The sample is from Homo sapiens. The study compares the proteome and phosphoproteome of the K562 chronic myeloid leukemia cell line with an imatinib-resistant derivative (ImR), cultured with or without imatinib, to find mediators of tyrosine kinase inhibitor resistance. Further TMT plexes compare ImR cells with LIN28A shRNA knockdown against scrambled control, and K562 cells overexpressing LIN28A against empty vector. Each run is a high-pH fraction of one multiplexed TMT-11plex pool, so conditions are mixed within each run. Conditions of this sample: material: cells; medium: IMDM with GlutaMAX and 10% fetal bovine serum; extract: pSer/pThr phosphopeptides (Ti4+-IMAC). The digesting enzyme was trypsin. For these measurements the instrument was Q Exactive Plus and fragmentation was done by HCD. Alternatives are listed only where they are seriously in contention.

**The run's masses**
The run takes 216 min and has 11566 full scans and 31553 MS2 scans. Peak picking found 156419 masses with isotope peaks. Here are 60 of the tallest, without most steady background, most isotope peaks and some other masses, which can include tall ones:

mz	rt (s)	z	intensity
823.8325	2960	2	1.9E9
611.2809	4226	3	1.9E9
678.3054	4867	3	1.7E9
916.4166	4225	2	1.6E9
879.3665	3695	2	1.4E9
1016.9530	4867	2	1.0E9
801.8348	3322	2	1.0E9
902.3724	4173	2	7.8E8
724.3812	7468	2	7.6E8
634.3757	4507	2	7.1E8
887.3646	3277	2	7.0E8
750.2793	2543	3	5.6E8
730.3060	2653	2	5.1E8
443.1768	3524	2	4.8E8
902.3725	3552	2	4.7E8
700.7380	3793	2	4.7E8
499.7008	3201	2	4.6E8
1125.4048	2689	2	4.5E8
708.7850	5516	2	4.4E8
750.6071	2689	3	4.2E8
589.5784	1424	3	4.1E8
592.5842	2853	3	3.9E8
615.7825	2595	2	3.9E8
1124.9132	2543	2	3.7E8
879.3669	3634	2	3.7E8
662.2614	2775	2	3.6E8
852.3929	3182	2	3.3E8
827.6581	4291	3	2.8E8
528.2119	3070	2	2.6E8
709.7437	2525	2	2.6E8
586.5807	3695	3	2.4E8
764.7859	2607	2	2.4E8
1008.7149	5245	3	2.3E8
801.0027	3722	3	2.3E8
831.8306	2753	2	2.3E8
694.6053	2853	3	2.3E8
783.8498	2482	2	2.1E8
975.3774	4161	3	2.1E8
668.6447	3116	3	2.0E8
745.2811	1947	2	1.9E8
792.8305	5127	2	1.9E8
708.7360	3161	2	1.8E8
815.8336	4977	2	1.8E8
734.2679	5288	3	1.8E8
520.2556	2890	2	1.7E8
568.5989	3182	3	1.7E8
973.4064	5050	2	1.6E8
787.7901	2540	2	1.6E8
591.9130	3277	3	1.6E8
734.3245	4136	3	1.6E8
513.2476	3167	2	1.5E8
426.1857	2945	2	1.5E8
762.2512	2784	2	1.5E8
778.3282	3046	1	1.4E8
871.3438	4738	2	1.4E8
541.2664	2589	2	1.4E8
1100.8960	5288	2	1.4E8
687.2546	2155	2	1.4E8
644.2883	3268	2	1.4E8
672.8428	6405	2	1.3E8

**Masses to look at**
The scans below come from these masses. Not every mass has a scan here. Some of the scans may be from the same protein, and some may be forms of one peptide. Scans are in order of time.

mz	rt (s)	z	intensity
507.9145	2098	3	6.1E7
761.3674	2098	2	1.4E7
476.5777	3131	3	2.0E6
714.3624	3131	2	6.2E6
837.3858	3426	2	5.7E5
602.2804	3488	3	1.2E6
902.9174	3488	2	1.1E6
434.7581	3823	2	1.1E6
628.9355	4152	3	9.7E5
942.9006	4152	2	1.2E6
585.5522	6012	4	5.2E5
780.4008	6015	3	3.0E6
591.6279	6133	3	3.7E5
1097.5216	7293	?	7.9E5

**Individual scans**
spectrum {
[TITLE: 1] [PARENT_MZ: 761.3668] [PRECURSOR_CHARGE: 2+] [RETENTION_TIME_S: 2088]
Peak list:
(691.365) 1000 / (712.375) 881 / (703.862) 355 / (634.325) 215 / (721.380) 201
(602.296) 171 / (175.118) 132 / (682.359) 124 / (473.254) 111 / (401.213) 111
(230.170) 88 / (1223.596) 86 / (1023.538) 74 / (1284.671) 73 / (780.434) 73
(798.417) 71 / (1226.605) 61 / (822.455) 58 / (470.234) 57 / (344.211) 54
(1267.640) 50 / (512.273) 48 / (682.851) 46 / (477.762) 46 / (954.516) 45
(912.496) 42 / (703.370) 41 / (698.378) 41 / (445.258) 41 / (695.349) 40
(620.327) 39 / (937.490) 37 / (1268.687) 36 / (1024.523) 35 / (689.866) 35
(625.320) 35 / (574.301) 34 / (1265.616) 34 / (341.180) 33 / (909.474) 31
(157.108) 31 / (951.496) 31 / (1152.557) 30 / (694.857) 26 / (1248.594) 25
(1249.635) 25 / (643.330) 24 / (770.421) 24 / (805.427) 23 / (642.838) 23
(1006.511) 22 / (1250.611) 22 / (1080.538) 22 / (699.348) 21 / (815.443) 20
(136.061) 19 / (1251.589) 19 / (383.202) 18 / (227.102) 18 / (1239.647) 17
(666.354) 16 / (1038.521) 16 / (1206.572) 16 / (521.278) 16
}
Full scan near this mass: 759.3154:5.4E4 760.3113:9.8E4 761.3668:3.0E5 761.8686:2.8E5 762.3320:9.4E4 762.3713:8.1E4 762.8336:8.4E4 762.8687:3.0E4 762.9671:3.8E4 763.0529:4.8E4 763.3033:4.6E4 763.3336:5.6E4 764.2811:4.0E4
Likeliest peptide: [TMT6plex]-NEEPVRS[Phospho]PER
Posterior probability: 99%
Source protein: SWI/SNF complex subunit SMARCC1 (SMARCC1, Q92922)
Fragment annotation:
  175.118 y1
  401.213 y3
  344.211 b1
  473.254 b2
  602.296 b3
  699.348 b4
  798.417 b5
  954.516 b6
  477.762 b6++
  157.108 y1-H2O
  383.202 y3-H2O
  470.234 y4-H3PO4
  822.455 y7-H3PO4
  951.496 y8-H3PO4
  1080.538 y9-H3PO4
  937.490 b6-NH3
  1023.538 b7-H3PO4
  512.273 b7-H3PO4++
  1249.635 b9-H3PO4
  625.320 b9-H3PO4++
  445.258 a2
  574.301 a3
  770.421 a5
  712.375 p-H3PO4++
  230.170 tag ion

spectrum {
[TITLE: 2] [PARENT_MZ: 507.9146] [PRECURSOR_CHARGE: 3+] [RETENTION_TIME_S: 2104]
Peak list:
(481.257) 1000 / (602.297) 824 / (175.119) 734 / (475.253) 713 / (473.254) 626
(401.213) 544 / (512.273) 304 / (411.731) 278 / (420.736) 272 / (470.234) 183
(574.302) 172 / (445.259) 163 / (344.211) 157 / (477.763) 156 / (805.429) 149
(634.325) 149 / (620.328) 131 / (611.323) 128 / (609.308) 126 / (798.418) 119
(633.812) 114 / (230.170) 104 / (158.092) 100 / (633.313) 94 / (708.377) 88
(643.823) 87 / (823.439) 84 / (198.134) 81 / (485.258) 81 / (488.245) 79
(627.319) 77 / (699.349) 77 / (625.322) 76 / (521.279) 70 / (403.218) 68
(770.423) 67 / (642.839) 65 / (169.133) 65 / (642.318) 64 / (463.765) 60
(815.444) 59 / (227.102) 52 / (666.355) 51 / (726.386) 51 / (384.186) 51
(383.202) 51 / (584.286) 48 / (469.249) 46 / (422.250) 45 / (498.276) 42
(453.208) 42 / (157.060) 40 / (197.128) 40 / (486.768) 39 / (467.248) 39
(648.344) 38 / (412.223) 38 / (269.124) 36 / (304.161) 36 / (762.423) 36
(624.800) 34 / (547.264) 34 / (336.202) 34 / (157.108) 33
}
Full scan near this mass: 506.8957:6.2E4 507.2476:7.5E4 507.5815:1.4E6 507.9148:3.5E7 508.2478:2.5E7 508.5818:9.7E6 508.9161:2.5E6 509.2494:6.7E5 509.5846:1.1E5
Same neutral mass as scan 1, at another charge and at about the same time. Recurring here: that scan's b1, b2, b3, b4, b5, b6++, y1 and y3.
Likeliest peptide: [TMT6plex]-NEEPVRS[Phospho]PER
Posterior probability: 99%
Source protein: SWI/SNF complex subunit SMARCC1 (SMARCC1, Q92922)
Fragment annotation:
  175.119 y1
  304.161 y2
  401.213 y3
  344.211 b1
  473.254 b2
  602.297 b3
  699.349 b4
  798.418 b5
  477.763 b6++
  157.108 y1-H2O
  158.092 y1-NH3
  383.202 y3-H2O
  384.186 y3-NH3
  470.234 y4-H3PO4
  411.731 y7-H3PO4++
  584.286 b3-H2O
  469.249 b6-NH3++
  512.273 b7-H3PO4++
  625.322 b9-H3PO4++
  445.259 a2
  574.302 a3
  770.423 a5
  475.253 p-H3PO4+++
  169.133 int(PV-CO)
  197.128 int(PV)
  227.102 int(EP)
  230.170 tag ion

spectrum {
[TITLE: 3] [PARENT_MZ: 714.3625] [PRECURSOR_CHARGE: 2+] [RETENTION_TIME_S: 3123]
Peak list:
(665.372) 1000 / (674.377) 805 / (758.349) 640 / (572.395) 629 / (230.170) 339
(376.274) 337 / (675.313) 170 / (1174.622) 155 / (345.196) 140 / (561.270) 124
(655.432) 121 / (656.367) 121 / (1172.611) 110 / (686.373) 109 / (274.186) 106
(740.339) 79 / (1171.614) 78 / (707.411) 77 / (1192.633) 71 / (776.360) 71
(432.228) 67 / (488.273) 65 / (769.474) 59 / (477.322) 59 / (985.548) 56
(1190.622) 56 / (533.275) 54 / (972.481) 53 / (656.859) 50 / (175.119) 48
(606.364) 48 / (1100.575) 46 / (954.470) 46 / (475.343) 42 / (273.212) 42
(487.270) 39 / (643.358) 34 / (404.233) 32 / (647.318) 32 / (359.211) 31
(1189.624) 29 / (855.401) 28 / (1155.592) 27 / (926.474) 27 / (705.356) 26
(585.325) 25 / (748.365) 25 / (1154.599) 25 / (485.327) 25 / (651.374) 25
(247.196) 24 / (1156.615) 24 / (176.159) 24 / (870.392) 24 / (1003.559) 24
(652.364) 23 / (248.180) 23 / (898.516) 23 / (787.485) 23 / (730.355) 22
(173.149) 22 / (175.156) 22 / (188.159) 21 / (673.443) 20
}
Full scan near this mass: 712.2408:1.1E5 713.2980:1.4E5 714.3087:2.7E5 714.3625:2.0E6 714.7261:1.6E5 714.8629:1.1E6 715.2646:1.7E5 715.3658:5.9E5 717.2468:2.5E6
Likeliest peptide: [TMT6plex]-DSENT[Phospho]PVK[TMT6plex]
Posterior probability: 99%
Source protein: SWI/SNF complex subunit SMARCC1 (SMARCC1, Q92922)
Fragment annotation:
  376.274 y1
  475.343 y2
  572.395 y3
  345.196 b1
  432.228 b2
  561.270 b3
  675.313 b4
  655.432 y4-H3PO4
  769.474 y5-H3PO4
  898.516 y6-H3PO4
  985.548 y7-H3PO4
  758.349 b5-H3PO4
  855.401 b6-H3PO4
  954.470 b7-H3PO4
  404.233 a2
  533.275 a3
  647.318 a4
  665.372 p-H3PO4++
  705.356 p-H2O++
  230.170 tag ion

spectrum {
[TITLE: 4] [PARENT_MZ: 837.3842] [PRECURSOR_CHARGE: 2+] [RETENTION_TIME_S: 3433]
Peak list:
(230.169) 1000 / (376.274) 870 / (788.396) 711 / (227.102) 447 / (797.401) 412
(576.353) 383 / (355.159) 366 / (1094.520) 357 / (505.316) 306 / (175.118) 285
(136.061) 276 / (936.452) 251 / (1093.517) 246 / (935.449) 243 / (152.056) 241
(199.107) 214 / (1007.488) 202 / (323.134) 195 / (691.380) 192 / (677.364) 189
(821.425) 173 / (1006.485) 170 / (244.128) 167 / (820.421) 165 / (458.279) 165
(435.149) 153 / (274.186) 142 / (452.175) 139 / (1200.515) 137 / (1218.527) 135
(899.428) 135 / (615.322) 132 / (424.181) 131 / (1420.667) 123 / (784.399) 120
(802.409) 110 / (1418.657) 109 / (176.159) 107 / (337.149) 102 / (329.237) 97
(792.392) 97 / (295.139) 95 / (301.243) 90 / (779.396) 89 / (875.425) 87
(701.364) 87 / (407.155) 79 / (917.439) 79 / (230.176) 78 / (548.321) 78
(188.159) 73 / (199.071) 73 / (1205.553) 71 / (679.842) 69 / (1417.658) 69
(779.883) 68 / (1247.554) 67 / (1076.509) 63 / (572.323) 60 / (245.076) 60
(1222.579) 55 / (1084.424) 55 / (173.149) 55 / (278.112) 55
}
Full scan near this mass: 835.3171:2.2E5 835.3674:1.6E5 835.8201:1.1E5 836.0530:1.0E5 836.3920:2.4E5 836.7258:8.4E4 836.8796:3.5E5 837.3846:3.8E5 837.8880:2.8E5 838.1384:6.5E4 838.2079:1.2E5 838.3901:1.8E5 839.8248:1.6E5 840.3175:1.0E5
Likeliest peptide: [TMT6plex]-VENET[Phospho]DEGDK[TMT6plex]
Posterior probability: 99%
Source protein: SWI/SNF complex subunit SMARCC1 (SMARCC1, Q92922)
Fragment annotation:
  376.274 y1
  548.321 y3
  677.364 y4
  792.392 y5
  329.237 b1
  458.279 b2
  572.323 b3
  701.364 b4
  875.425 y6-H3PO4
  1247.554 y9-H3PO4
  784.399 b5-H3PO4
  899.428 b6-H3PO4
  1200.515 b9-H3PO4
  301.243 a1
  788.396 p-H3PO4++
  230.169 tag ion

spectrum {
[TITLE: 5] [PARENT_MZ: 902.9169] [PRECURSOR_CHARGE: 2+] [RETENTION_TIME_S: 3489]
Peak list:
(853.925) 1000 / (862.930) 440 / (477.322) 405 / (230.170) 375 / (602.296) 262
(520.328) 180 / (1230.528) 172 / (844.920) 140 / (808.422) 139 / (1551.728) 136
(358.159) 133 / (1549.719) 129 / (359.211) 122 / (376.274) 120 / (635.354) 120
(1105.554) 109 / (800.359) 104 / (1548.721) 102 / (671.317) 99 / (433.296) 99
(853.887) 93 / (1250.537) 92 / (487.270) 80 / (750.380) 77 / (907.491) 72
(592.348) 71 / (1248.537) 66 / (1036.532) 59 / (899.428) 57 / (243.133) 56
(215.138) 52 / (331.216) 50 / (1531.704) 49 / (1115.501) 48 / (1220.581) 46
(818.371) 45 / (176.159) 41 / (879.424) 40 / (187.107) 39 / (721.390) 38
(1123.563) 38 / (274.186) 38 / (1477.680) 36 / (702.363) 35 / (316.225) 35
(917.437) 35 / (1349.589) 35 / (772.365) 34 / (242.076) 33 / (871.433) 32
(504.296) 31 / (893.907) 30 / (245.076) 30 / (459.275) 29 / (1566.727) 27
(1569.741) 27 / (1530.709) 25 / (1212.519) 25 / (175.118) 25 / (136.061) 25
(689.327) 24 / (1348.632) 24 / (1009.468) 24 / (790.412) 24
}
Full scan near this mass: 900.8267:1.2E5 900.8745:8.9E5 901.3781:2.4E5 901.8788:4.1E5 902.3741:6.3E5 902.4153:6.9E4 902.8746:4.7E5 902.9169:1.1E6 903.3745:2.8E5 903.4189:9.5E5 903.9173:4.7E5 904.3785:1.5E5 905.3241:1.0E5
Likeliest peptide: [TMT6plex]-EQDS[Phospho]EVSEDTK[TMT6plex]
Posterior probability: 95%
Source protein: SWI/SNF complex subunit SMARCC1 (SMARCC1, Q92922)
Fragment annotation:
  376.274 y1
  477.322 y2
  592.348 y3
  721.390 y4
  808.422 y5
  907.491 y6
  1036.532 y7
  359.211 b1
  487.270 b2
  602.296 b3
  790.412 y5-H2O
  1105.554 y8-H3PO4
  1220.581 y9-H3PO4
  1348.632 y10-H3PO4
  671.317 b4-H3PO4
  800.359 b5-H3PO4
  899.428 b6-H3PO4
  1115.501 b8-H3PO4
  1230.528 b9-H3PO4
  331.216 a1
  459.275 a2
  853.925 p-H3PO4++
  893.907 p-H2O++
  187.107 int(VS)
  245.076 int(ED)
  230.170 tag ion

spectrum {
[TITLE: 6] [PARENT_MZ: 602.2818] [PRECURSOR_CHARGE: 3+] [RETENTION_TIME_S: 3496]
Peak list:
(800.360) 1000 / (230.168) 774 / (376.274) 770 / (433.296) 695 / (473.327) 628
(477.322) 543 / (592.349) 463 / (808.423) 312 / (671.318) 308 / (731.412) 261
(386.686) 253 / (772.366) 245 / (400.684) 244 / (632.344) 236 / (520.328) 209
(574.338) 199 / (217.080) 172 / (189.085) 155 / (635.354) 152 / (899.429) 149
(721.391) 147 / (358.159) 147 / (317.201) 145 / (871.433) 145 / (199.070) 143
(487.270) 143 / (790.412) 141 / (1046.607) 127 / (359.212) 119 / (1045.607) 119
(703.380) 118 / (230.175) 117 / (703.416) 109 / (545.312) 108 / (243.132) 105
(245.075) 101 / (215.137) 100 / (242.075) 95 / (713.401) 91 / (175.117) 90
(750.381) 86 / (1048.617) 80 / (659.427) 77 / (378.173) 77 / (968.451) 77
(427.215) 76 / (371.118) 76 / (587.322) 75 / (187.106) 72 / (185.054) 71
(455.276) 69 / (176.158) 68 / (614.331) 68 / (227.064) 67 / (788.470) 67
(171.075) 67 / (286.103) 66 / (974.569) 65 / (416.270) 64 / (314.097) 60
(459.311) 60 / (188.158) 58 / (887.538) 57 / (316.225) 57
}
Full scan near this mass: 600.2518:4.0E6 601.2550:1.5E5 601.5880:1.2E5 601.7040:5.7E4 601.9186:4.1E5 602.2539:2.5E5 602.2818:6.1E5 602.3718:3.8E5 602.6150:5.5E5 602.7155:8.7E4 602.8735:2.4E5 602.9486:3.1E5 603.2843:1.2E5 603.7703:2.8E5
The same neutral mass as scan 5, in a different charge state and at about the same time. Recurring here: scan 5's b1, b2, y1, y2, y3, y4 and y5.
Likeliest peptide: [TMT6plex]-EQDS[Phospho]EVSEDTK[TMT6plex]
Posterior probability: 99%
Source protein: SWI/SNF complex subunit SMARCC1 (SMARCC1, Q92922)
Fragment annotation:
  376.274 y1
  477.322 y2
  592.349 y3
  721.391 y4
  808.423 y5
  359.212 b1
  487.270 b2
  459.311 y2-H2O
  574.338 y3-H2O
  703.380 y4-H2O
  790.412 y5-H2O
  671.318 b4-H3PO4
  800.360 b5-H3PO4
  899.429 b6-H3PO4
  230.168 tag ion
Apparently also in the isolation window: [TMT6plex]-SVESVPK[TMT6plex] (2+, m/z 602.37): b2 416.270, y2 473.327, b3 545.312, b4 632.344, y4 659.427, b5 731.412, y5 788.470, y6 887.538

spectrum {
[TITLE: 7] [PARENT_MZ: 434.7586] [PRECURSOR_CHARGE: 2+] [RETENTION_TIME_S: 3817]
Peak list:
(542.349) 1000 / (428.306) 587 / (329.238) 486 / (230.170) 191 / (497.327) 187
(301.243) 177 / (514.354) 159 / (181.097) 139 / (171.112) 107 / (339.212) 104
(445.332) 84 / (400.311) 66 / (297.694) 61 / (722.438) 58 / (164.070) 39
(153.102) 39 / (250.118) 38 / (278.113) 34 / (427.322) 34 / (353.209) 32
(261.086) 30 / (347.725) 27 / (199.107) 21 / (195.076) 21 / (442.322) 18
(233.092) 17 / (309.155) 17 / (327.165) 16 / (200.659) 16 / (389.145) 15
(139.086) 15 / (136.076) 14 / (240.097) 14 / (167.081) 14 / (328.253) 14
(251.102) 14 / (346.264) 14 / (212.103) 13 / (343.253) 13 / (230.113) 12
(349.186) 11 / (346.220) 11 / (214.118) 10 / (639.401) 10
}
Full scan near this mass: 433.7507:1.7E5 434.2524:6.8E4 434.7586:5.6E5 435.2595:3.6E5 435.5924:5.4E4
Likeliest peptide: [TMT6plex]-LGAAPNP
Posterior probability: 75%
Alternatives: another sequence or form, probability 25%
Source protein: Isoform 2 of Serine/threonine-protein kinase WNK4 (WNK4, Q96J92-2), if the peptide is right
Fragment annotation:
  230.113 y2
  327.165 y3
  343.253 b1
  542.349 b4
  639.401 b5
  212.103 y2-H2O
  309.155 y3-H2O
  514.354 a4
  230.170 tag ion

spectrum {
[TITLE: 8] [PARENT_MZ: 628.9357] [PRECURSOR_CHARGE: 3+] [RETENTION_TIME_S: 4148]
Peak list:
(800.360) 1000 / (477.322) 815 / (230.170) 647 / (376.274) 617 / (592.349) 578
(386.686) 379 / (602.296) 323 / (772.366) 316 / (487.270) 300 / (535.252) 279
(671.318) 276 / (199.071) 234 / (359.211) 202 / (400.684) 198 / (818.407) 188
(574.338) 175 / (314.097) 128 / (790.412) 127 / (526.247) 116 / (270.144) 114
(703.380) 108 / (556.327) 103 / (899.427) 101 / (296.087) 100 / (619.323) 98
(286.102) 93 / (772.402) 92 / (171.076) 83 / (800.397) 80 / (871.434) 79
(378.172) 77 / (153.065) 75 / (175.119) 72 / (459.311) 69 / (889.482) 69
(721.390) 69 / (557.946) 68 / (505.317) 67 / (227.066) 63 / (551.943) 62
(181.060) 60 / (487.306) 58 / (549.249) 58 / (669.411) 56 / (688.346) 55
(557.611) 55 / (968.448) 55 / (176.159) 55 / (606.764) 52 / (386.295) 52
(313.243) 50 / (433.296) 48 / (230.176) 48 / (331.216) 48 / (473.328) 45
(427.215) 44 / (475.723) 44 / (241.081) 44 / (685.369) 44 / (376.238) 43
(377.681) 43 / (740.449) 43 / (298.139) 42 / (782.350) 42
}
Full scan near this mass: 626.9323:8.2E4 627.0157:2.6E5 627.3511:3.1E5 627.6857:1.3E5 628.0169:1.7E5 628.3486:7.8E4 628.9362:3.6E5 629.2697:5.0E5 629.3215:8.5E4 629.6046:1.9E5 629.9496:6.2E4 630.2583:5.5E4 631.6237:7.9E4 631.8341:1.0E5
Against scan 6, the neutral mass is about 79.96 Da heavier. The peaks in common include scan 6's b1, b2, y1, y2, y3 and y4.
Likeliest peptide: [TMT6plex]-EQDS[Phospho]EVS[Phospho]EDTK[TMT6plex]
Posterior probability: 99%
Source protein: SWI/SNF complex subunit SMARCC1 (SMARCC1, Q92922)
Fragment annotation:
  376.274 y1
  477.322 y2
  592.349 y3
  721.390 y4
  359.211 b1
  487.270 b2
  602.296 b3
  459.311 y2-H2O
  574.338 y3-H2O
  703.380 y4-H2O
  790.412 y5-H3PO4
  889.482 y6-H3PO4
  671.318 b4-H3PO4
  800.360 b5-H3PO4
  899.427 b6-H3PO4
  331.216 a1
  230.170 tag ion

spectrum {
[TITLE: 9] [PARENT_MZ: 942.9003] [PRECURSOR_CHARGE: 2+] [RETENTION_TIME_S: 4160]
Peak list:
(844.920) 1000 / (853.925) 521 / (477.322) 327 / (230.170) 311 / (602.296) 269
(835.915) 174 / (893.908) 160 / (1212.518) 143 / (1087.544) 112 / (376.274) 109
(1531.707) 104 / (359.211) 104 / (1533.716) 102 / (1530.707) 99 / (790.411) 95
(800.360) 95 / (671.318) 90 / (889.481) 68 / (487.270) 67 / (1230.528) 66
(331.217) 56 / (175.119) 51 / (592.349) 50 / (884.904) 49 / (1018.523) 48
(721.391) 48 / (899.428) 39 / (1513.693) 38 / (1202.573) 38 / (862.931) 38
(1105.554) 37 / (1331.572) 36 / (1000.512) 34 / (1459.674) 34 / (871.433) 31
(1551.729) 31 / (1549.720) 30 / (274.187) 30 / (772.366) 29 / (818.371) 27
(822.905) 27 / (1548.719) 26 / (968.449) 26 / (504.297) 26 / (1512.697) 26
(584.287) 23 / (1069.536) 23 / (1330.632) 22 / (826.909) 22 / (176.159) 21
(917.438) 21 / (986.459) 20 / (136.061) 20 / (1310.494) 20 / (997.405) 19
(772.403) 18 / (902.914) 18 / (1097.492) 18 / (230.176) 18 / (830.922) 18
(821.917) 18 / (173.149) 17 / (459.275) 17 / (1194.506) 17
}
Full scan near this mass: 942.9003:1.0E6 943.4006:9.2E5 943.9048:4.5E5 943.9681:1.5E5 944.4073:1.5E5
The same neutral mass as scan 8, at another charge and at about the same time. Shared peaks include that scan's b1, b2, b3, y1, y2, y3 and y4.
Likeliest peptide: [TMT6plex]-EQDS[Phospho]EVS[Phospho]EDTK[TMT6plex]
Posterior probability: 99%
Source protein: SWI/SNF complex subunit SMARCC1 (SMARCC1, Q92922)
Fragment annotation:
  376.274 y1
  477.322 y2
  592.349 y3
  721.391 y4
  359.211 b1
  487.270 b2
  602.296 b3
  997.405 b6
  790.411 y5-H3PO4
  889.481 y6-H3PO4
  1018.523 y7-H3PO4
  584.287 b3-H2O
  671.318 b4-H3PO4
  800.360 b5-H3PO4
  899.428 b6-H3PO4
  1310.494 b9-H3PO4
  331.217 a1
  459.275 a2
  893.908 p-H3PO4++
  230.170 tag ion

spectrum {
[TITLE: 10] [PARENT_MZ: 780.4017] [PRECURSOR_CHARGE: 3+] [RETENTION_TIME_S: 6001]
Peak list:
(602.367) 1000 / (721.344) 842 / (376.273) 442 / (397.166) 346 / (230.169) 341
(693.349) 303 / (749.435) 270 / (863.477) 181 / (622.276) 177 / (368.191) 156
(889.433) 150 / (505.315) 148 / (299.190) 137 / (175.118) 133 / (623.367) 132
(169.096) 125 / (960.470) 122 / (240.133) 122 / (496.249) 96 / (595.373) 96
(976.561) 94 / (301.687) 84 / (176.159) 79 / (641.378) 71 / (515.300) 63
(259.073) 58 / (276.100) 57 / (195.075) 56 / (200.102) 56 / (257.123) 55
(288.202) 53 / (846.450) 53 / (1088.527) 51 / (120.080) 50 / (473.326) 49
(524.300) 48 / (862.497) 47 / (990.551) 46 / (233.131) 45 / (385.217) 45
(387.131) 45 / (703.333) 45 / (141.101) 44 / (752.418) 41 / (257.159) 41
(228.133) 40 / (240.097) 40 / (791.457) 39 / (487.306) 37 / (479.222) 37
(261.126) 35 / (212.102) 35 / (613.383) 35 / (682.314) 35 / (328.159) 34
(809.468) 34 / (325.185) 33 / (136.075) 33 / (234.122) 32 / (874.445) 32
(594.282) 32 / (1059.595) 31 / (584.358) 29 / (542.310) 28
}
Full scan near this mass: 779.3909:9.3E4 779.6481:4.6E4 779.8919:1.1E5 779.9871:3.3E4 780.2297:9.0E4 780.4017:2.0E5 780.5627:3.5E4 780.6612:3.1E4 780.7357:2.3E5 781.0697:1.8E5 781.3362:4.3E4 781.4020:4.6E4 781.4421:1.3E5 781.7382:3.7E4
Likeliest peptide: [TMT6plex]-S[Phospho]PQVPAAQQM[Oxidation]LNFPEK[TMT6plex]
Posterior probability: 99%
Source protein: SWI/SNF complex subunit SMARCC1 (SMARCC1, Q92922)
Fragment annotation:
  376.273 y1
  505.315 y2
  602.367 y3
  301.687 y3++
  749.435 y4
  863.477 y5
  976.561 y6
  397.166 b1
  622.276 b3
  721.344 b4
  889.433 b6
  960.470 b7
  1088.527 b8
  487.306 y2-H2O
  584.358 y3-H2O
  846.450 y5-NH3
  1059.595 y7-CH4SO
  524.300 b3-H3PO4
  623.367 b4-H3PO4
  703.333 b4-H2O
  791.457 b6-H3PO4
  862.497 b7-H3PO4
  990.551 b8-H3PO4
  594.282 a3
  693.349 a4
  141.101 int(PA-CO)
  169.096 int(PA)
  200.102 int(AQ)
  228.133 int(QV)
  233.131 int(M[Oxidation]L-CO)
  240.133 int(PAA)
  257.123 int(QQ)
  261.126 int(M[Oxidation]L)
  276.100 int(QM[Oxidation])
  325.185 int(PQV)
  328.159 int(AQQ)
  368.191 int(PAAQ)
  496.249 int(PAAQQ)
  120.080 imm F
  230.169 tag ion

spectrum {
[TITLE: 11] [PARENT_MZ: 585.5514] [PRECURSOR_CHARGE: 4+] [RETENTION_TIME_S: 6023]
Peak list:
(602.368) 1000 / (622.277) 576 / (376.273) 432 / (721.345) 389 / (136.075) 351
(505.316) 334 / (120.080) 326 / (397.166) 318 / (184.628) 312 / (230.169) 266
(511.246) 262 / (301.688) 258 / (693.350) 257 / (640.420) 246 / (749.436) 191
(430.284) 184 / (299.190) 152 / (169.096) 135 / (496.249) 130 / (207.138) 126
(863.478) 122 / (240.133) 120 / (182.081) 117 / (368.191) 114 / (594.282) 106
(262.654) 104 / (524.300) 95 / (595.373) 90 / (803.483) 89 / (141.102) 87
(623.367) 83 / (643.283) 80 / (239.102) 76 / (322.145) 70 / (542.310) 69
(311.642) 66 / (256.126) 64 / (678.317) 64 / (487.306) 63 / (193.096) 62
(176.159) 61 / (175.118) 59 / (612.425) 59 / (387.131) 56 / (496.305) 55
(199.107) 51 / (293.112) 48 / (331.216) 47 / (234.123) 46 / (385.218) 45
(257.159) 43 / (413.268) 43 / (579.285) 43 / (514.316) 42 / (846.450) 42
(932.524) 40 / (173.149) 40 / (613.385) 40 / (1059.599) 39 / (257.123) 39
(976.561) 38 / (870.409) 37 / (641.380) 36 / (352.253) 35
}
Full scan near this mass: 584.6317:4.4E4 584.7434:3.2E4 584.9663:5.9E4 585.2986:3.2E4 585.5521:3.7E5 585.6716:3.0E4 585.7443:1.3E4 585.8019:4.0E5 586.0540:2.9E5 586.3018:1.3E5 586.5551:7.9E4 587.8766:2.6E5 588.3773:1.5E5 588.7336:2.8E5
The same neutral mass as scan 10, at another charge and at about the same time. The peaks in common include that scan's b4, y1, y2, y3, y3++, y4, y5 and y6.
Likeliest peptide: [TMT6plex]-S[Phospho]PQVPAAQQM[Oxidation]LNFPEK[TMT6plex]
Posterior probability: 99%
Source protein: SWI/SNF complex subunit SMARCC1 (SMARCC1, Q92922)
Fragment annotation:
  376.273 y1
  505.316 y2
  602.368 y3
  301.688 y3++
  749.436 y4
  863.478 y5
  976.561 y6
  397.166 b1
  622.277 b3
  721.345 b4
  487.306 y2-H2O
  846.450 y5-NH3
  1059.599 y7-CH4SO
  524.300 b3-H3PO4
  623.367 b4-H3PO4
  594.282 a3
  693.350 a4
  141.102 int(PA-CO)
  169.096 int(PA)
  240.133 int(PAA)
  257.123 int(QQ)
  368.191 int(PAAQ)
  496.249 int(PAAQQ)
  643.283 int(PAAQQM[Oxidation])
  120.080 imm F
  230.169 tag ion

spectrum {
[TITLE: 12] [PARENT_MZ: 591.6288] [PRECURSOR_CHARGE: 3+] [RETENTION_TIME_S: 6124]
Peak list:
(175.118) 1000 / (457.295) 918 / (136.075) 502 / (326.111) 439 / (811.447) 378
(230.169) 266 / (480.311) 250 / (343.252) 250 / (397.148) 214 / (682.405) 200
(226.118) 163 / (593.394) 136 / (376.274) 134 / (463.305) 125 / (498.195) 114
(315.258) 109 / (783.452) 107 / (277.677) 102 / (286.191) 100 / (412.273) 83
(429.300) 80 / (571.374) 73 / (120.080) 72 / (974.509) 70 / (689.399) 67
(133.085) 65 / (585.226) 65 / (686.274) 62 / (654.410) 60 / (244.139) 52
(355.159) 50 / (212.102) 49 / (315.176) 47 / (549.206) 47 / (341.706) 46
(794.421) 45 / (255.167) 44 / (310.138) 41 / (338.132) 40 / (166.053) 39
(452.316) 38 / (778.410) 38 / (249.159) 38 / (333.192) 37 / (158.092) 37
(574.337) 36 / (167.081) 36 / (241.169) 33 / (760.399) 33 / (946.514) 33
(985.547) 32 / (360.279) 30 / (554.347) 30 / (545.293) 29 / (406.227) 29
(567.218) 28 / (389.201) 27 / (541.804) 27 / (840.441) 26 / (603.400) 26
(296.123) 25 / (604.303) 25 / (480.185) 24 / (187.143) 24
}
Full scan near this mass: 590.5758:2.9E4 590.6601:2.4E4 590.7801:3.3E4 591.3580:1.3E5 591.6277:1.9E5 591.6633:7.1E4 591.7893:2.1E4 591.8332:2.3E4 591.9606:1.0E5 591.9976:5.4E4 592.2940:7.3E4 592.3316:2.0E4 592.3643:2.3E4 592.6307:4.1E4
Likeliest peptide: [TMT6plex]-LNPQEYLTSTAC[Trioxidation]R
Posterior probability: 90%
Source protein: SWI/SNF complex subunit SMARCC1 (SMARCC1, Q92922) (or a close relative)
Fragment annotation:
  175.118 y1
  326.111 y2
  397.148 y3
  498.195 y4
  585.226 y5
  686.274 y6
  343.252 b1
  457.295 b2
  554.347 b3
  682.405 b4
  811.447 b5
  974.509 b6
  158.092 y1-NH3
  480.185 y4-H2O
  567.218 y5-H2O
  794.421 b5-NH3
  315.258 a1
  429.300 a2
  654.410 a4
  783.452 a5
  946.514 a6
  212.102 int(NP)
  226.118 int(PQ)
  355.159 int(PQE)
  136.075 imm Y
  230.169 tag ion

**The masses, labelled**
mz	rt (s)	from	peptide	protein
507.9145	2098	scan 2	[TMT6plex]-NEEPVRS[Phospho]PER	SMARCC1
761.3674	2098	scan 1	[TMT6plex]-NEEPVRS[Phospho]PER	SMARCC1
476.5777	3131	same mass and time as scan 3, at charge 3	[TMT6plex]-DSENT[Phospho]PVK[TMT6plex]	SMARCC1
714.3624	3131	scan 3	[TMT6plex]-DSENT[Phospho]PVK[TMT6plex]	SMARCC1
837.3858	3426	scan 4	[TMT6plex]-VENET[Phospho]DEGDK[TMT6plex]	SMARCC1
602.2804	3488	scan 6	[TMT6plex]-EQDS[Phospho]EVSEDTK[TMT6plex]	SMARCC1
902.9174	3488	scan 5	[TMT6plex]-EQDS[Phospho]EVSEDTK[TMT6plex]	SMARCC1
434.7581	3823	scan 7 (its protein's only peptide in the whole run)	[TMT6plex]-LGAAPNP (uncertain)	WNK4, if the peptide is right (rests on one peptide)
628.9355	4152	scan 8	[TMT6plex]-EQDS[Phospho]EVS[Phospho]EDTK[TMT6plex]	SMARCC1
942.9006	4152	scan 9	[TMT6plex]-EQDS[Phospho]EVS[Phospho]EDTK[TMT6plex]	SMARCC1
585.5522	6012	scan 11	[TMT6plex]-S[Phospho]PQVPAAQQM[Oxidation]LNFPEK[TMT6plex]	SMARCC1
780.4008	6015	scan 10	[TMT6plex]-S[Phospho]PQVPAAQQM[Oxidation]LNFPEK[TMT6plex]	SMARCC1
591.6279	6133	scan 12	[TMT6plex]-LNPQEYLTSTAC[Trioxidation]R	SMARCC1 (or a close relative)
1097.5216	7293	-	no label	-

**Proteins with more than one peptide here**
- Scans 1, 2, 3, 4, 5, 6, 8, 9, 10, 11 and 12: 6 peptides of SWI/SNF complex subunit SMARCC1 (SMARCC1, Q92922). These scans cover residues 304-313, 394-401, 500-512, 573-588, 797-806 and 819-829 of its 1105 residues. 1 of the peptides could also come from a close relative.